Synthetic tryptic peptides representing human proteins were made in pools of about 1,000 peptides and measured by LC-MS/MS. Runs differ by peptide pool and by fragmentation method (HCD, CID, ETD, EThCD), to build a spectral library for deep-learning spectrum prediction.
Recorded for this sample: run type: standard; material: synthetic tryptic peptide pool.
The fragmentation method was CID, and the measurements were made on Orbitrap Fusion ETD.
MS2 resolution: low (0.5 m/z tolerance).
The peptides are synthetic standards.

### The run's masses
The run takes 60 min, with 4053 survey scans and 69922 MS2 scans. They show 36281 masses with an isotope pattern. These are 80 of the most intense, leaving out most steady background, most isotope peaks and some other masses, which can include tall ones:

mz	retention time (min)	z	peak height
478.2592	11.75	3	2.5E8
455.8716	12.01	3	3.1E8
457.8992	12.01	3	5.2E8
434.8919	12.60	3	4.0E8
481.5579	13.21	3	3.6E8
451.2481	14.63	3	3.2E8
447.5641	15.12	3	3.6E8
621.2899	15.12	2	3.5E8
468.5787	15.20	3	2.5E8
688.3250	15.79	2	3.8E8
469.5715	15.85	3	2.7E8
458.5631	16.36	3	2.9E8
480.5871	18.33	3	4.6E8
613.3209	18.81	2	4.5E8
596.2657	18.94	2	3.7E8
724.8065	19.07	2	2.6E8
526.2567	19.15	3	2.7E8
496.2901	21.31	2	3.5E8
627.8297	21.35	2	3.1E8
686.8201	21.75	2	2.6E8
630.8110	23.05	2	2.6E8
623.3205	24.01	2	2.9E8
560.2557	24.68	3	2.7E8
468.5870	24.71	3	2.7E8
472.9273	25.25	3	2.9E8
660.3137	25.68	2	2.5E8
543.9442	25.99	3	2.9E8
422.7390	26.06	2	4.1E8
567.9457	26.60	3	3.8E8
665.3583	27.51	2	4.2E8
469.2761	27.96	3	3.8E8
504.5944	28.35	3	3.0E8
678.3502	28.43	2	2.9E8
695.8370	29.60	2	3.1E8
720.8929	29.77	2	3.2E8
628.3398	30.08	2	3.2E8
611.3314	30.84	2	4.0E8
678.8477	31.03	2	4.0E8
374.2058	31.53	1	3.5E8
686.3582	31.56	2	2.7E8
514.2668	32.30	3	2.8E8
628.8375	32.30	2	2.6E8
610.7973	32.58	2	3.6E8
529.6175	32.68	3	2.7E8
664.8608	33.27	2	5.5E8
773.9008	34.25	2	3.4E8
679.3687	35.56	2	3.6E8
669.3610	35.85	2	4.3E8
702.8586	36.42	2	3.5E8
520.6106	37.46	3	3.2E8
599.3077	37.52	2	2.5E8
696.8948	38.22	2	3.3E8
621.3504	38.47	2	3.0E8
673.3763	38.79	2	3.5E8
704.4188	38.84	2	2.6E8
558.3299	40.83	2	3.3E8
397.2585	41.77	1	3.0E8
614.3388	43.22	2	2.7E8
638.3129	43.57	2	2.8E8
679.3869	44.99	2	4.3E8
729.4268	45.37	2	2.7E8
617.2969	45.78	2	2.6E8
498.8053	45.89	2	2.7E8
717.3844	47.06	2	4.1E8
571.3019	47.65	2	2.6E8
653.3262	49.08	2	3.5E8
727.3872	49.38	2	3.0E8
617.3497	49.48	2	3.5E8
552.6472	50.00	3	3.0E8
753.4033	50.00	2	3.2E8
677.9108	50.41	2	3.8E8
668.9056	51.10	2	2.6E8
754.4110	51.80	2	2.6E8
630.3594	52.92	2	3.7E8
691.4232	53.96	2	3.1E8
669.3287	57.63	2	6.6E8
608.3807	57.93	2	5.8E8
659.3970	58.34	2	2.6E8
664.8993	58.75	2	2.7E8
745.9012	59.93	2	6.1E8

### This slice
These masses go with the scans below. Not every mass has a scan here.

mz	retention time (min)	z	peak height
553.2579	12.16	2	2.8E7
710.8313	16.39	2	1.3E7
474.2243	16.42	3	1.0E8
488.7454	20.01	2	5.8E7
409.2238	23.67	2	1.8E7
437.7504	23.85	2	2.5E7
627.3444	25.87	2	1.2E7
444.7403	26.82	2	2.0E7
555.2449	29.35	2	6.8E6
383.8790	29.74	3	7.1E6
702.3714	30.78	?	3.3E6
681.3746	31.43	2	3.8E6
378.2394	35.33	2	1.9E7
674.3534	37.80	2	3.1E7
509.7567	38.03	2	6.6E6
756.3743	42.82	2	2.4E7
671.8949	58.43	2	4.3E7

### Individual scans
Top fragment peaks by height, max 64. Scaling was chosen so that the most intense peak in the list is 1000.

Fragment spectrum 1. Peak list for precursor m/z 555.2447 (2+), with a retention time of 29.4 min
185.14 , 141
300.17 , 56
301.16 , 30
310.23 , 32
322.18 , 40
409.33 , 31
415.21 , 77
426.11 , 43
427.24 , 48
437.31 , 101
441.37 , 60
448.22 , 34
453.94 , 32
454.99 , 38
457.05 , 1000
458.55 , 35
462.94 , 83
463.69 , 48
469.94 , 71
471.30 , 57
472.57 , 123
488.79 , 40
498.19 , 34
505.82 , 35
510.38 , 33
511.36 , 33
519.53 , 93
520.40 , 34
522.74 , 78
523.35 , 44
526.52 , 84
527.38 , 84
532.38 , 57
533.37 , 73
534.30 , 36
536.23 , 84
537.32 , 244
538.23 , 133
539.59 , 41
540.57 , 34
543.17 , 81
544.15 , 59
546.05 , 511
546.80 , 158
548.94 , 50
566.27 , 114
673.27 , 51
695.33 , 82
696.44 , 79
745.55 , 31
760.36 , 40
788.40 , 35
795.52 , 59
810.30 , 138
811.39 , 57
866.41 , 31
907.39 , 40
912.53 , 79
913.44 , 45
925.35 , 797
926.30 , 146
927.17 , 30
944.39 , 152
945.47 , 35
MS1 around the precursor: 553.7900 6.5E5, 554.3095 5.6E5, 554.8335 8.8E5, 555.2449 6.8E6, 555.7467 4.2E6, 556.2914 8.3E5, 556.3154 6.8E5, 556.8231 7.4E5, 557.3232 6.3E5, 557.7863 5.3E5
What it could be:
#1 AIDDEEDRF	confident
Peaks accounted for:
b2: 185.14
b3: 300.17
y2: 322.18
b4: 415.21
y3: 437.31
prec-18(2+): 546.05
y4: 566.27
b6: 673.27
y5: 695.33
b7: 788.40
y6: 810.30
y6 13C: 811.39
y7-18: 907.39
y7: 925.35
y7 13C: 926.30
b8: 944.39
b8 13C: 945.47

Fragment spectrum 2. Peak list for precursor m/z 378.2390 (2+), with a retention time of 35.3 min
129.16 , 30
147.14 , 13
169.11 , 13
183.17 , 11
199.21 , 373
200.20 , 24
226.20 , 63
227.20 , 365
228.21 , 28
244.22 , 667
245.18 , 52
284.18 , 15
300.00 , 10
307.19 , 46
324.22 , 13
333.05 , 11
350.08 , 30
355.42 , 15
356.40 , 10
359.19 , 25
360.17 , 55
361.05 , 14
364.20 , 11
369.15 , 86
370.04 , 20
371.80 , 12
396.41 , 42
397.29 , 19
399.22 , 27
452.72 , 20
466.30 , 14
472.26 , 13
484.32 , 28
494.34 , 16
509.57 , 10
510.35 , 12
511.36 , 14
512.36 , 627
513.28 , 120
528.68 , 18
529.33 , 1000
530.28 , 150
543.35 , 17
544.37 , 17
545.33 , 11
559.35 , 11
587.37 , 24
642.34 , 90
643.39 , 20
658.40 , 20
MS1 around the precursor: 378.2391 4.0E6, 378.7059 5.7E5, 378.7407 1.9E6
What it could be:
#1 ILGLDPK	confident
Peaks accounted for:
y1-18: 129.16
a2: 199.21
y2-18: 226.20
b2: 227.20
y2: 244.22
y3: 359.19
prec-18(2+): 369.15
a5: 484.32
b5: 512.36
b5 13C: 513.28
y5: 529.33
y5 13C: 530.28
y6: 642.34
y6 13C: 643.39

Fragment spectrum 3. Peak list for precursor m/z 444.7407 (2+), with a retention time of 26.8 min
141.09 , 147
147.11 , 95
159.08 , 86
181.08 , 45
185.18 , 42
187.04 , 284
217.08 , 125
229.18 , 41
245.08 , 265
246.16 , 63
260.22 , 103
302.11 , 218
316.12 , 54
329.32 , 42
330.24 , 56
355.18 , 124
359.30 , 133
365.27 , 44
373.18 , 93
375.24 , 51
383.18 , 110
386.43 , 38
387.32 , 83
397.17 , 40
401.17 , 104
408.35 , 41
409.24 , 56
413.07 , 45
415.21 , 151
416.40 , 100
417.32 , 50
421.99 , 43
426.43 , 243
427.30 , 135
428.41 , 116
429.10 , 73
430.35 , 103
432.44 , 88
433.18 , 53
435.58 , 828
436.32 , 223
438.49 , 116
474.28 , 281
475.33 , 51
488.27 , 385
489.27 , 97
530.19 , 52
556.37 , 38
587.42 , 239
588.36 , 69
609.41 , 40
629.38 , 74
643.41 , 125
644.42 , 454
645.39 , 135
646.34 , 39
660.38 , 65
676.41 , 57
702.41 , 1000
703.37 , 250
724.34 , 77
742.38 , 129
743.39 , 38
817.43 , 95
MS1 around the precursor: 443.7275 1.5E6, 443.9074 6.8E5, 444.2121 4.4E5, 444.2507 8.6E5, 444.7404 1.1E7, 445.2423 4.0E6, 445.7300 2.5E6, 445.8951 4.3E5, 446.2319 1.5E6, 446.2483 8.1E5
What it could be:
#1 ADDVEVLK	confident
Peaks accounted for:
y1: 147.11
a2: 159.08
b2: 187.04
y2: 260.22
b3: 302.11
y3: 359.30
a4: 373.18
b4-18: 383.18
b4: 401.17
y7(2+): 409.24
prec-18(2+): 435.58
y4: 488.27
y4 13C: 489.27
b5: 530.19
y5: 587.42
y5 13C: 588.36
b6: 629.38
y6: 702.41
y6 13C: 703.37
b7-18: 724.34
b7: 742.38
b7 13C: 743.39
y7: 817.43

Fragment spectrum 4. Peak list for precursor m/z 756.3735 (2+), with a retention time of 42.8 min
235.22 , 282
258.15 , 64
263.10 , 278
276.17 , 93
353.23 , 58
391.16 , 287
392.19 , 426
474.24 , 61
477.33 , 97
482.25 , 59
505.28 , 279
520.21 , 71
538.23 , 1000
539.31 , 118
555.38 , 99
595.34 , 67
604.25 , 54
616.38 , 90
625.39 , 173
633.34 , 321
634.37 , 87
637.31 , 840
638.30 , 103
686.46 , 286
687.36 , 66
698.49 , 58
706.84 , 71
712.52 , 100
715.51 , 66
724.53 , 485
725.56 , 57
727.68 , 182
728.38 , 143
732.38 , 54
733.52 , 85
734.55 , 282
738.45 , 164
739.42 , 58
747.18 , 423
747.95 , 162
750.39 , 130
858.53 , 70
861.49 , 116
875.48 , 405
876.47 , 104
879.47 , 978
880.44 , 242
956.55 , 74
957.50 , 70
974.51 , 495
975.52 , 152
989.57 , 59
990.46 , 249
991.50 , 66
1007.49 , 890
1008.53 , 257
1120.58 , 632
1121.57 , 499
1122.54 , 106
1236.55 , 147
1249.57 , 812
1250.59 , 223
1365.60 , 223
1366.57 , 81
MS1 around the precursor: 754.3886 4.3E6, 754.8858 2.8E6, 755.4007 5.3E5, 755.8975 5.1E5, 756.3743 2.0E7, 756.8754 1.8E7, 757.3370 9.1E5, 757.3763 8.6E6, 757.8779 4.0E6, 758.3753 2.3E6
What it could be:
#1 YVELQELVM[Oxidation]DEK	confident
Peaks accounted for:
a2: 235.22
y2-18: 258.15
b2: 263.10
y2: 276.17
y3: 391.16
b3: 392.19
a4: 477.33
b4: 505.28
y4-18: 520.21
y4: 538.23
y4 13C: 539.31
b5-17 or y10-18(2+): 616.38
y10(2+): 625.39
b5: 633.34
b5 13C: 634.37
y5: 637.31
y5 13C: 638.30
y6-18: 732.38
prec-18(2+): 747.18
y6: 750.39
b7-17: 858.53
y7-18: 861.49
b7: 875.48
b7 13C: 876.47
y7: 879.47
y7 13C: 880.44
b8-18: 956.55
b8: 974.51
b8 13C: 975.52
y8-18: 989.57
y8-17: 990.46
y8-17 13C: 991.50
y8: 1007.49
y8 13C: 1008.53
y9: 1120.58
b10: 1236.55
y10: 1249.57
y10 13C: 1250.59
b11: 1365.60
b11 13C: 1366.57

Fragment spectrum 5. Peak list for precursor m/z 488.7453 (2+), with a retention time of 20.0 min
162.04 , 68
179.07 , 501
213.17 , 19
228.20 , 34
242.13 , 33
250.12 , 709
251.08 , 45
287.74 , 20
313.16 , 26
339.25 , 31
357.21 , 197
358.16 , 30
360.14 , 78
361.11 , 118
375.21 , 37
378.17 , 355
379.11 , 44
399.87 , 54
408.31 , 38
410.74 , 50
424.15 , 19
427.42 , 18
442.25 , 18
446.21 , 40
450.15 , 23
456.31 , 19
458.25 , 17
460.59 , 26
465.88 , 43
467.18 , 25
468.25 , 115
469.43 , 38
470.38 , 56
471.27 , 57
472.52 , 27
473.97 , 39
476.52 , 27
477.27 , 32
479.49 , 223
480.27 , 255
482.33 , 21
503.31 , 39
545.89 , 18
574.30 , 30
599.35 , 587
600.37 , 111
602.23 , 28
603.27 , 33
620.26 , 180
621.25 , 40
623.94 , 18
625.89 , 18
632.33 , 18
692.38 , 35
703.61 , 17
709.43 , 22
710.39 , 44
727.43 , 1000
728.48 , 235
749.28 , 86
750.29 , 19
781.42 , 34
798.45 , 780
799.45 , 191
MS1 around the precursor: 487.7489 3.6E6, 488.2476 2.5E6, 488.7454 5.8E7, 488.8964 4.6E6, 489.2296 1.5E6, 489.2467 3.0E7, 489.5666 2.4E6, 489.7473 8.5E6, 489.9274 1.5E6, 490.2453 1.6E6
What it could be:
#1 KVEELQAC[Carbamidomethyl]	confident
Peaks accounted for:
y1: 179.07
b2: 228.20
y2: 250.12
b3-18: 339.25
b3: 357.21
b3 13C: 358.16
y3-18: 360.14
y3-17: 361.11
y3: 378.17
y3 13C: 379.11
b4-18: 468.25
b4-18 13C: 469.43
b5: 599.35
b5 13C: 600.37
y5-18: 602.23
y5-17: 603.27
y5: 620.26
y5 13C: 621.25
b6-18: 709.43
b6-17: 710.39
b6: 727.43
b6 13C: 728.48
y6: 749.28
y6 13C: 750.29
b7-17: 781.42
b7: 798.45
b7 13C: 799.45

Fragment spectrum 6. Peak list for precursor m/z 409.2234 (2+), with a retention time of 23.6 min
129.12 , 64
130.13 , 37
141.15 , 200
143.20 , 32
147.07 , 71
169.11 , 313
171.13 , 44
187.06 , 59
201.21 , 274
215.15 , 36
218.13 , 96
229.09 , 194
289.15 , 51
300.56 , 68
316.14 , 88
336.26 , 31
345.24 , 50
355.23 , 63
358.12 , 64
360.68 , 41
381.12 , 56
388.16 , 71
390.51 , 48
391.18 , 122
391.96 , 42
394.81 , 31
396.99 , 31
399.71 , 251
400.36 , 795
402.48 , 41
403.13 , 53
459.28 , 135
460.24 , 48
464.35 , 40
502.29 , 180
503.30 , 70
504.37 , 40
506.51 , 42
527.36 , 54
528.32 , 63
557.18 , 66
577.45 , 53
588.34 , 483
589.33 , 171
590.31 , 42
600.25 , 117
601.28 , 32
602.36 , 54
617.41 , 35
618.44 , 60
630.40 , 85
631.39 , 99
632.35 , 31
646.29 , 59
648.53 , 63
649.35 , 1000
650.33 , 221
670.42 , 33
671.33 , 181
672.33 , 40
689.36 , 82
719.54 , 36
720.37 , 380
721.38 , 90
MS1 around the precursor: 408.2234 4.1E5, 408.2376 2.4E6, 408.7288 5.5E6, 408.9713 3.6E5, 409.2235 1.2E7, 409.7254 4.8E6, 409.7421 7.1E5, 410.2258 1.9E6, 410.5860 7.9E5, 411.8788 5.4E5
What it could be:
#1 PAFFHAK	confident
Peaks accounted for:
y1-18: 129.12
a2: 141.15
y1: 147.07
b2: 169.11
y2: 218.13
b3: 316.14
y3: 355.23
prec-18(2+): 400.36
y4: 502.29
y4 13C: 503.30
b5: 600.25
b5 13C: 601.28
y5: 649.35
y5 13C: 650.33
b6: 671.33
b6 13C: 672.33
y6: 720.37
y6 13C: 721.38

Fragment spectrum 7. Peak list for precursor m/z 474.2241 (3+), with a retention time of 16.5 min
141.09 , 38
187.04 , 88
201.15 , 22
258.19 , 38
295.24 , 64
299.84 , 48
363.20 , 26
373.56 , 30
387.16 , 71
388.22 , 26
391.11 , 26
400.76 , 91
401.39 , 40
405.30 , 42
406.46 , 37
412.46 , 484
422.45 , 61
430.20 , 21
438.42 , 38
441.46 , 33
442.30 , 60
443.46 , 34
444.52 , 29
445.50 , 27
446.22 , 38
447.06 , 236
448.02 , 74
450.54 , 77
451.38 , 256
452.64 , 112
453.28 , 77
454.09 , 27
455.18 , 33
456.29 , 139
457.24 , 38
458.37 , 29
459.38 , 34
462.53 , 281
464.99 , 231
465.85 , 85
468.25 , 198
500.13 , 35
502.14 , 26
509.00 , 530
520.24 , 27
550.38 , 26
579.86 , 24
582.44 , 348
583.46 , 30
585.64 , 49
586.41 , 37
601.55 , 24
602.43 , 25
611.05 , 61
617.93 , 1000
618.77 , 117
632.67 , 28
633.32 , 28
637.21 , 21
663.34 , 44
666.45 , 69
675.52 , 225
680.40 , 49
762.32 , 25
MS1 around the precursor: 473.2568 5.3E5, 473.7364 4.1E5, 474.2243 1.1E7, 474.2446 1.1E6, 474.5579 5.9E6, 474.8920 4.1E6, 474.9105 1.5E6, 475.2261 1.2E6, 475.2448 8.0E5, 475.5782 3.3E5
What it could be:
#1 ADAM[Oxidation]DTSDRPGLR	confident
Peaks accounted for:
b2: 187.04
b3: 258.19
y7(2+): 400.76
b8(2+) or y11(3+): 412.46
y8(2+): 451.38
prec-18(3+): 468.25
y9(2+): 509.00
b5: 520.24
y10(2+): 582.44
y11(2+): 617.93
y12(2+): 675.52

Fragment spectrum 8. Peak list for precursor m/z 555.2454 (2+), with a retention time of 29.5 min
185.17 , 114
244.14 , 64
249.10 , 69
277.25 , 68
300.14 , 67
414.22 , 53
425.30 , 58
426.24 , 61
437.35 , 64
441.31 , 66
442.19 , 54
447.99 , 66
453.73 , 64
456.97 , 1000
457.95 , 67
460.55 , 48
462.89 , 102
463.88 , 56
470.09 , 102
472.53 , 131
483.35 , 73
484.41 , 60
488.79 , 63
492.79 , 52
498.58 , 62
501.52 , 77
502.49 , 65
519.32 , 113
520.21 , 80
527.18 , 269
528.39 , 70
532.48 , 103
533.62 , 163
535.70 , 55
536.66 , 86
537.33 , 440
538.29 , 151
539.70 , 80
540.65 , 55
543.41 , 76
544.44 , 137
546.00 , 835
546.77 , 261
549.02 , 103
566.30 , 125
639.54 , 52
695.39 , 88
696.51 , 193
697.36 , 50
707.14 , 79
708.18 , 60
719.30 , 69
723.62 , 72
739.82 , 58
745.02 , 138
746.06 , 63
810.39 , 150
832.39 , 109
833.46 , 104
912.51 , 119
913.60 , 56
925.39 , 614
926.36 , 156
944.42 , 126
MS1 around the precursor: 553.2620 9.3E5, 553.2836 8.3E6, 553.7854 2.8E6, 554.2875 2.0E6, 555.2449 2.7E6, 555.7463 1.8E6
Same precursor as scan 1 and at about the same time. The peaks in common include that scan's b2, b3, b8, y3, y4, y5, y6 and y7.
What it could be:
#1 AIDDEEDRF	confident
Peaks accounted for:
b2: 185.17
b3: 300.14
y3: 437.35
prec-18(2+): 546.00
y4: 566.30
y5: 695.39
y6: 810.39
y7: 925.39
y7 13C: 926.36
b8: 944.42

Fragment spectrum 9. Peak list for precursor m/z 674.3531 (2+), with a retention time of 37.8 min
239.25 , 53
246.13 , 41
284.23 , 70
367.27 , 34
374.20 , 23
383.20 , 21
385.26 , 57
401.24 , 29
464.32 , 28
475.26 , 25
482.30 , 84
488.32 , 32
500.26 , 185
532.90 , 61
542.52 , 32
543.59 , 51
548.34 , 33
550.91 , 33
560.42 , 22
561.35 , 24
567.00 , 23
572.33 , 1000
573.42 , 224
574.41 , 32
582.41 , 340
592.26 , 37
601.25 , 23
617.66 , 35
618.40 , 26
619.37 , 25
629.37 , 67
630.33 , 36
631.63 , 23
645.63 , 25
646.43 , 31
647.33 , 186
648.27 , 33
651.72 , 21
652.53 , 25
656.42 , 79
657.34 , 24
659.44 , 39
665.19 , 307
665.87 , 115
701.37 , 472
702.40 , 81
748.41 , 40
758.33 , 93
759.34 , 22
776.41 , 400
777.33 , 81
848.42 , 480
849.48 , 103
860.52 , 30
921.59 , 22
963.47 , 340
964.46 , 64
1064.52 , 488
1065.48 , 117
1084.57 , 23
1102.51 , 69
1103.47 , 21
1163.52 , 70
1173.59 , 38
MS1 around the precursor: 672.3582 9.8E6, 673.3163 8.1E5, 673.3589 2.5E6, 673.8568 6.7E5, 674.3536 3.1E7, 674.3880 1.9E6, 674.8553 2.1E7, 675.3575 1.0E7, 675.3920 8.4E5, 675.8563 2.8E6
What it could be:
#1 LAVTDFEPTQAR	confident
Peaks accounted for:
y2: 246.13
b3: 284.23
b4-18: 367.27
y3: 374.20
b4: 385.26
y4: 475.26
b5-18: 482.30
b5: 500.26
y9(2+): 532.90
y5: 572.33
y5 13C: 573.42
y10(2+): 582.41
b6-18: 629.37
b6-18 13C: 630.33
b6: 647.33
b6 13C: 648.27
prec-18(2+): 665.19
y6: 701.37
y6 13C: 702.40
a7: 748.41
b7-18: 758.33
b7-18 13C: 759.34
b7: 776.41
b7 13C: 777.33
y7: 848.42
y7 13C: 849.48
y8: 963.47
y8 13C: 964.46
y9: 1064.52
y9 13C: 1065.48
b10-18: 1084.57
b10: 1102.51
b10 13C: 1103.47
y10: 1163.52
b11: 1173.59

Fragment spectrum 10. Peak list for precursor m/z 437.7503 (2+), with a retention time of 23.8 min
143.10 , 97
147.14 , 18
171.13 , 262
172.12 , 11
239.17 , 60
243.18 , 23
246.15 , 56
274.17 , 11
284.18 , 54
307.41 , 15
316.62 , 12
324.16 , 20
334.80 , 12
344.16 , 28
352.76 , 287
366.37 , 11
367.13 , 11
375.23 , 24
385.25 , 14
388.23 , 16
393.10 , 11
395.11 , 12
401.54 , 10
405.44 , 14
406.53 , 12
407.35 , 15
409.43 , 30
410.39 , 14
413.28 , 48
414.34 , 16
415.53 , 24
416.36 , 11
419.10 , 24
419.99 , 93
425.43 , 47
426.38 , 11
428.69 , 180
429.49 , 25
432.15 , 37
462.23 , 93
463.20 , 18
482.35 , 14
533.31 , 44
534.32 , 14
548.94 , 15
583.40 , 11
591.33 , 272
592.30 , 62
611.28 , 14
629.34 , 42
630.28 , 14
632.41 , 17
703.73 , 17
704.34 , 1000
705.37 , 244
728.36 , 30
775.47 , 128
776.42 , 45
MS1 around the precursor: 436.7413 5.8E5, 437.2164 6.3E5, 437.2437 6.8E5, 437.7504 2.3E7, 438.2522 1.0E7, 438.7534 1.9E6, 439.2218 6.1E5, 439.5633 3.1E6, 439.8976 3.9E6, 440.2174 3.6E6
What it could be:
#1 VAIESEVK	confident
Peaks accounted for:
a2: 143.10
b2: 171.13
y2: 246.15
b3: 284.18
y6(2+): 352.76
y3: 375.23
b4: 413.28
b4 13C: 414.34
prec-18(2+): 428.69
y4: 462.23
y4 13C: 463.20
y5: 591.33
y5 13C: 592.30
b6: 629.34
b6 13C: 630.28
y6: 704.34
y6 13C: 705.37
b7: 728.36
y7: 775.47
y7 13C: 776.42

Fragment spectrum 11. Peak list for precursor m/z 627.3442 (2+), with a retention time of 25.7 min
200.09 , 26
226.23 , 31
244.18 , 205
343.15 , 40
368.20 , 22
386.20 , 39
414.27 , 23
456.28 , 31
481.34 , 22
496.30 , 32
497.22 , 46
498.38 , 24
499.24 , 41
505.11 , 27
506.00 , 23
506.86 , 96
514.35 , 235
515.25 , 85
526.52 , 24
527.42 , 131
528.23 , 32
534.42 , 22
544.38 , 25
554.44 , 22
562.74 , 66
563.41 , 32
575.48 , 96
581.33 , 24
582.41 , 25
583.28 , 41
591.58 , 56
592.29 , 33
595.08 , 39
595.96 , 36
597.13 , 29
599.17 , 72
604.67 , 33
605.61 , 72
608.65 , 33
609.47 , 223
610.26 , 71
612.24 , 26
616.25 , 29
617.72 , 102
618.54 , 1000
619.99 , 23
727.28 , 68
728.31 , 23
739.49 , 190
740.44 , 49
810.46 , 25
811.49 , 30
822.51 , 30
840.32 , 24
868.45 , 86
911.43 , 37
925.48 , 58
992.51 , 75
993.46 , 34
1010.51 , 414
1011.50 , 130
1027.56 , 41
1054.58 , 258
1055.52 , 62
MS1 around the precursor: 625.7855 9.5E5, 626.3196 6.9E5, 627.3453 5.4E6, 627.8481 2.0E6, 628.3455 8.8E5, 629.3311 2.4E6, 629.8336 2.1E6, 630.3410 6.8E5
What it could be:
#1 AKGEEPDIAVPK	confident
Peaks accounted for:
b2: 200.09
y2-18: 226.23
y2: 244.18
y3: 343.15
b4-18: 368.20
b4: 386.20
y4: 414.27
b5-18: 497.22
y9(2+): 499.24
b5: 515.25
y5: 527.42
y5 13C: 528.23
b6: 612.24
prec-18(2+): 618.54
b7: 727.28
b7 13C: 728.31
y7: 739.49
y7 13C: 740.44
b8: 840.32
y8: 868.45
b9: 911.43
b10-18: 992.51
b10: 1010.51
b10 13C: 1011.50
y10: 1054.58
y10 13C: 1055.52

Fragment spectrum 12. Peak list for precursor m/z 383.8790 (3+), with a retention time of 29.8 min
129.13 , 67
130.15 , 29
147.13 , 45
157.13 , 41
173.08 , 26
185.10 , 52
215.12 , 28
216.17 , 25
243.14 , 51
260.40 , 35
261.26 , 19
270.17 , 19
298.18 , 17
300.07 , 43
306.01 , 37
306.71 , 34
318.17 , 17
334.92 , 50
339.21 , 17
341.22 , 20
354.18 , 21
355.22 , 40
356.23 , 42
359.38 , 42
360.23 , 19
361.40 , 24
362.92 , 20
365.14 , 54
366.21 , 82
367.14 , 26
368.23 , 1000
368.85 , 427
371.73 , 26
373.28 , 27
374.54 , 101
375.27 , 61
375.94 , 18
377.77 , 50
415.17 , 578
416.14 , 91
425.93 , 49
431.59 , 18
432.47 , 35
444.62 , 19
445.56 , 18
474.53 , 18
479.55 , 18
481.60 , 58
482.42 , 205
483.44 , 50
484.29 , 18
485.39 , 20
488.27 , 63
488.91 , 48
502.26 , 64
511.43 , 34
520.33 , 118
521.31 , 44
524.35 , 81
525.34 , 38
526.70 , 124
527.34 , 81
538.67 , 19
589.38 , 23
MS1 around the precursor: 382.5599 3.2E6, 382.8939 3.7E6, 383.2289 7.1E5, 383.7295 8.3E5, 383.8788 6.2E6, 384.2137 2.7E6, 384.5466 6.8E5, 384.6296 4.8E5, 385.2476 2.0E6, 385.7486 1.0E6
What it could be:
#1 SPDDSKFLLK	confident
Peaks accounted for:
y1-18: 129.13
y1: 147.13
a2: 157.13
b2: 185.10
b3: 300.07
y6(2+): 368.23
y3: 373.28
b4: 415.17
b4 13C: 416.14
y4: 520.33
y4 13C: 521.31

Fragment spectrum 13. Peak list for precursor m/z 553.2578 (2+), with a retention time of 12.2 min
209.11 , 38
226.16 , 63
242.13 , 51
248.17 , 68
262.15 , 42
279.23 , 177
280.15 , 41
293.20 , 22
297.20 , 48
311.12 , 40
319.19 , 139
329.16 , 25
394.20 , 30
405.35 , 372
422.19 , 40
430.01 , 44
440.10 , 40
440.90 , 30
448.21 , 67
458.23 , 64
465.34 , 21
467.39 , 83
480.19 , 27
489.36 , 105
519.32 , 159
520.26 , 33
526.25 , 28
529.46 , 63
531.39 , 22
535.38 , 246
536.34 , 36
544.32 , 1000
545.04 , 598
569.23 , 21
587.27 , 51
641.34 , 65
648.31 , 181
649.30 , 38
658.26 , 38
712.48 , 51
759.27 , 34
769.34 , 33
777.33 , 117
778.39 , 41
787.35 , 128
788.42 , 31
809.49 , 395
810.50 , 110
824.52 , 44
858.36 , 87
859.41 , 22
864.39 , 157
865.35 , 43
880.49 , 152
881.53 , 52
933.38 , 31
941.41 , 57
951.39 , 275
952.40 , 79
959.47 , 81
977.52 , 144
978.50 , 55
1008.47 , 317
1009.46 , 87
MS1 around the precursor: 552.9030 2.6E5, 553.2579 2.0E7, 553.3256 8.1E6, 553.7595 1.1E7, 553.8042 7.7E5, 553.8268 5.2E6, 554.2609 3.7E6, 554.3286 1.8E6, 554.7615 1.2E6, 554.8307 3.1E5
What it could be:
#1 PGSSEEAEATK	confident
Peaks accounted for:
b3: 242.13
y2: 248.17
b4-18: 311.12
y3: 319.19
b4: 329.16
b5-18: 440.10
y4: 448.21
b5: 458.23
y9-18(2+): 467.39
y5: 519.32
y5 13C: 520.26
prec-18(2+): 544.32
b6-18: 569.23
b6: 587.27
y6: 648.31
y6 13C: 649.30
b7: 658.26
b8-18: 769.34
y7: 777.33
y7 13C: 778.39
b8: 787.35
b8 13C: 788.42
b9: 858.36
b9 13C: 859.41
y8: 864.39
y8 13C: 865.35
y9-18: 933.38
b10-18: 941.41
y9: 951.39
y9 13C: 952.40
b10: 959.47
y10: 1008.47
y10 13C: 1009.46

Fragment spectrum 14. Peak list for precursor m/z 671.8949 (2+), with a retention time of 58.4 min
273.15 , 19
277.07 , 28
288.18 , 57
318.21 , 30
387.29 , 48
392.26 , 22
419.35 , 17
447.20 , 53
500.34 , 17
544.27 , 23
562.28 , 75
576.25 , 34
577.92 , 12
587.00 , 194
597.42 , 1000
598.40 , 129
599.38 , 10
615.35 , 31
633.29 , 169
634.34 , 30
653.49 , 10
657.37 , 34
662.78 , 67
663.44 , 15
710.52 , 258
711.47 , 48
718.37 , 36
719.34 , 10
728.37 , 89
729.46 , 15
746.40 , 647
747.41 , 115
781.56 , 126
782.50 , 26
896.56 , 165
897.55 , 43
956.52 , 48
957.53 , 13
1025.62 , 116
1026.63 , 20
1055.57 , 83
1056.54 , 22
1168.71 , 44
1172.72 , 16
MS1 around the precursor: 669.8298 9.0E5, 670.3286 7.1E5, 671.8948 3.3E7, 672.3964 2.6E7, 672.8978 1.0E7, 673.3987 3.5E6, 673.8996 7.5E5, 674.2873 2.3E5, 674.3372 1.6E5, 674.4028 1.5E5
What it could be:
#1 [Acetyl]-EVAAGYLVPLLR	doubtful
Peaks accounted for:
y2: 288.18
y5: 597.42
y5 13C: 598.40
b6-18: 615.35
b6: 633.29
b6 13C: 634.34
y6: 710.52
y6 13C: 711.47
a7: 718.37
b7-18: 728.37
b7-18 13C: 729.46
b7: 746.40
b7 13C: 747.41
b10: 1055.57
b10 13C: 1056.54
b11: 1168.71

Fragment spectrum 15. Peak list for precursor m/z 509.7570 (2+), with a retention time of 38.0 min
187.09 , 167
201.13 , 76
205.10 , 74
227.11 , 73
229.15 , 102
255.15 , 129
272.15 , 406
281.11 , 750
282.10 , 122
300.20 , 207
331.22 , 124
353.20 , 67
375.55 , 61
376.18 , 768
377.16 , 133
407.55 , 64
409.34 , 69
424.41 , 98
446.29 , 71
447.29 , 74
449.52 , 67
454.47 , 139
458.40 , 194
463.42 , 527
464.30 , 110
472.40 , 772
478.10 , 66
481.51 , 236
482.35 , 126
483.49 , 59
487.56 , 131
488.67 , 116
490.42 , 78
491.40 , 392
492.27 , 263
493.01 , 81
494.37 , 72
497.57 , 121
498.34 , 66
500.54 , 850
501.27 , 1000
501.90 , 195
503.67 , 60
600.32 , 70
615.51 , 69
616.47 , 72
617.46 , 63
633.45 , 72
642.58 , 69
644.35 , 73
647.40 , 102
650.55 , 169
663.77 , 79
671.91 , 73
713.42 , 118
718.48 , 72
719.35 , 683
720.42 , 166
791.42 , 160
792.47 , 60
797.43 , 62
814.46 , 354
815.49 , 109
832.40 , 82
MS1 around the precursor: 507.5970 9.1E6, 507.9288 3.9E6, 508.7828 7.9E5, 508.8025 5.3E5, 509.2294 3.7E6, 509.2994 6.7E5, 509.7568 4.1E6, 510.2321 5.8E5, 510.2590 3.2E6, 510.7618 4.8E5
What it could be:
#1 WIYHLTEG	confident
Peaks accounted for:
y2-18: 187.09
y2: 205.10
a2: 272.15
b2: 300.20
b3: 463.42
b3 13C: 464.30
b7(2+): 472.40
prec-18(2+): 500.54
b4: 600.32
b5: 713.42
y6: 719.35
y6 13C: 720.42
b6: 814.46
b6 13C: 815.49
y7: 832.40

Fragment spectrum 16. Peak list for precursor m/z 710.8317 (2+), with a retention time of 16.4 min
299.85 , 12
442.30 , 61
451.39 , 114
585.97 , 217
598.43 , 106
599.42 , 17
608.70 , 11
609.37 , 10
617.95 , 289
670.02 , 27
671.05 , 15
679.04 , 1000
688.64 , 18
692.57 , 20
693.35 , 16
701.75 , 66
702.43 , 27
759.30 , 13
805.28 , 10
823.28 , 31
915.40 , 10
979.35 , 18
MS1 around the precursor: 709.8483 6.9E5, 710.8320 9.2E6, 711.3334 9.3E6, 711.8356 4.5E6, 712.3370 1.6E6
What it could be:
#1 ADAM[Oxidation]DTSDRPGLR	fairly confident
Peaks accounted for:
y4: 442.30
y8(2+): 451.39
y5: 598.43
y5 13C: 599.42
y11(2+): 617.95
prec-18(2+): 701.75
b8: 823.28
b9: 979.35

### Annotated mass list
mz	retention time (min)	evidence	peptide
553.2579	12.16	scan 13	PGSSEEAEATK
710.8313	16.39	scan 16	ADAM[Oxidation]DTSDRPGLR
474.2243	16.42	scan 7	ADAM[Oxidation]DTSDRPGLR
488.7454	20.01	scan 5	KVEELQAC[Carbamidomethyl]
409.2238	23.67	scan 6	PAFFHAK
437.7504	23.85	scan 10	VAIESEVK
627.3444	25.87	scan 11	AKGEEPDIAVPK
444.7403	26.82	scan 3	ADDVEVLK
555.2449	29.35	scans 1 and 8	AIDDEEDRF
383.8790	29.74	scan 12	SPDDSKFLLK
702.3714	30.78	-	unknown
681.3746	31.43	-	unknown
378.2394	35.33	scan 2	ILGLDPK
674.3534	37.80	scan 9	LAVTDFEPTQAR
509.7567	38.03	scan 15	WIYHLTEG
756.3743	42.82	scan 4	YVELQELVM[Oxidation]DEK
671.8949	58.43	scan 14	[Acetyl]-EVAAGYLVPLLR (only a guess)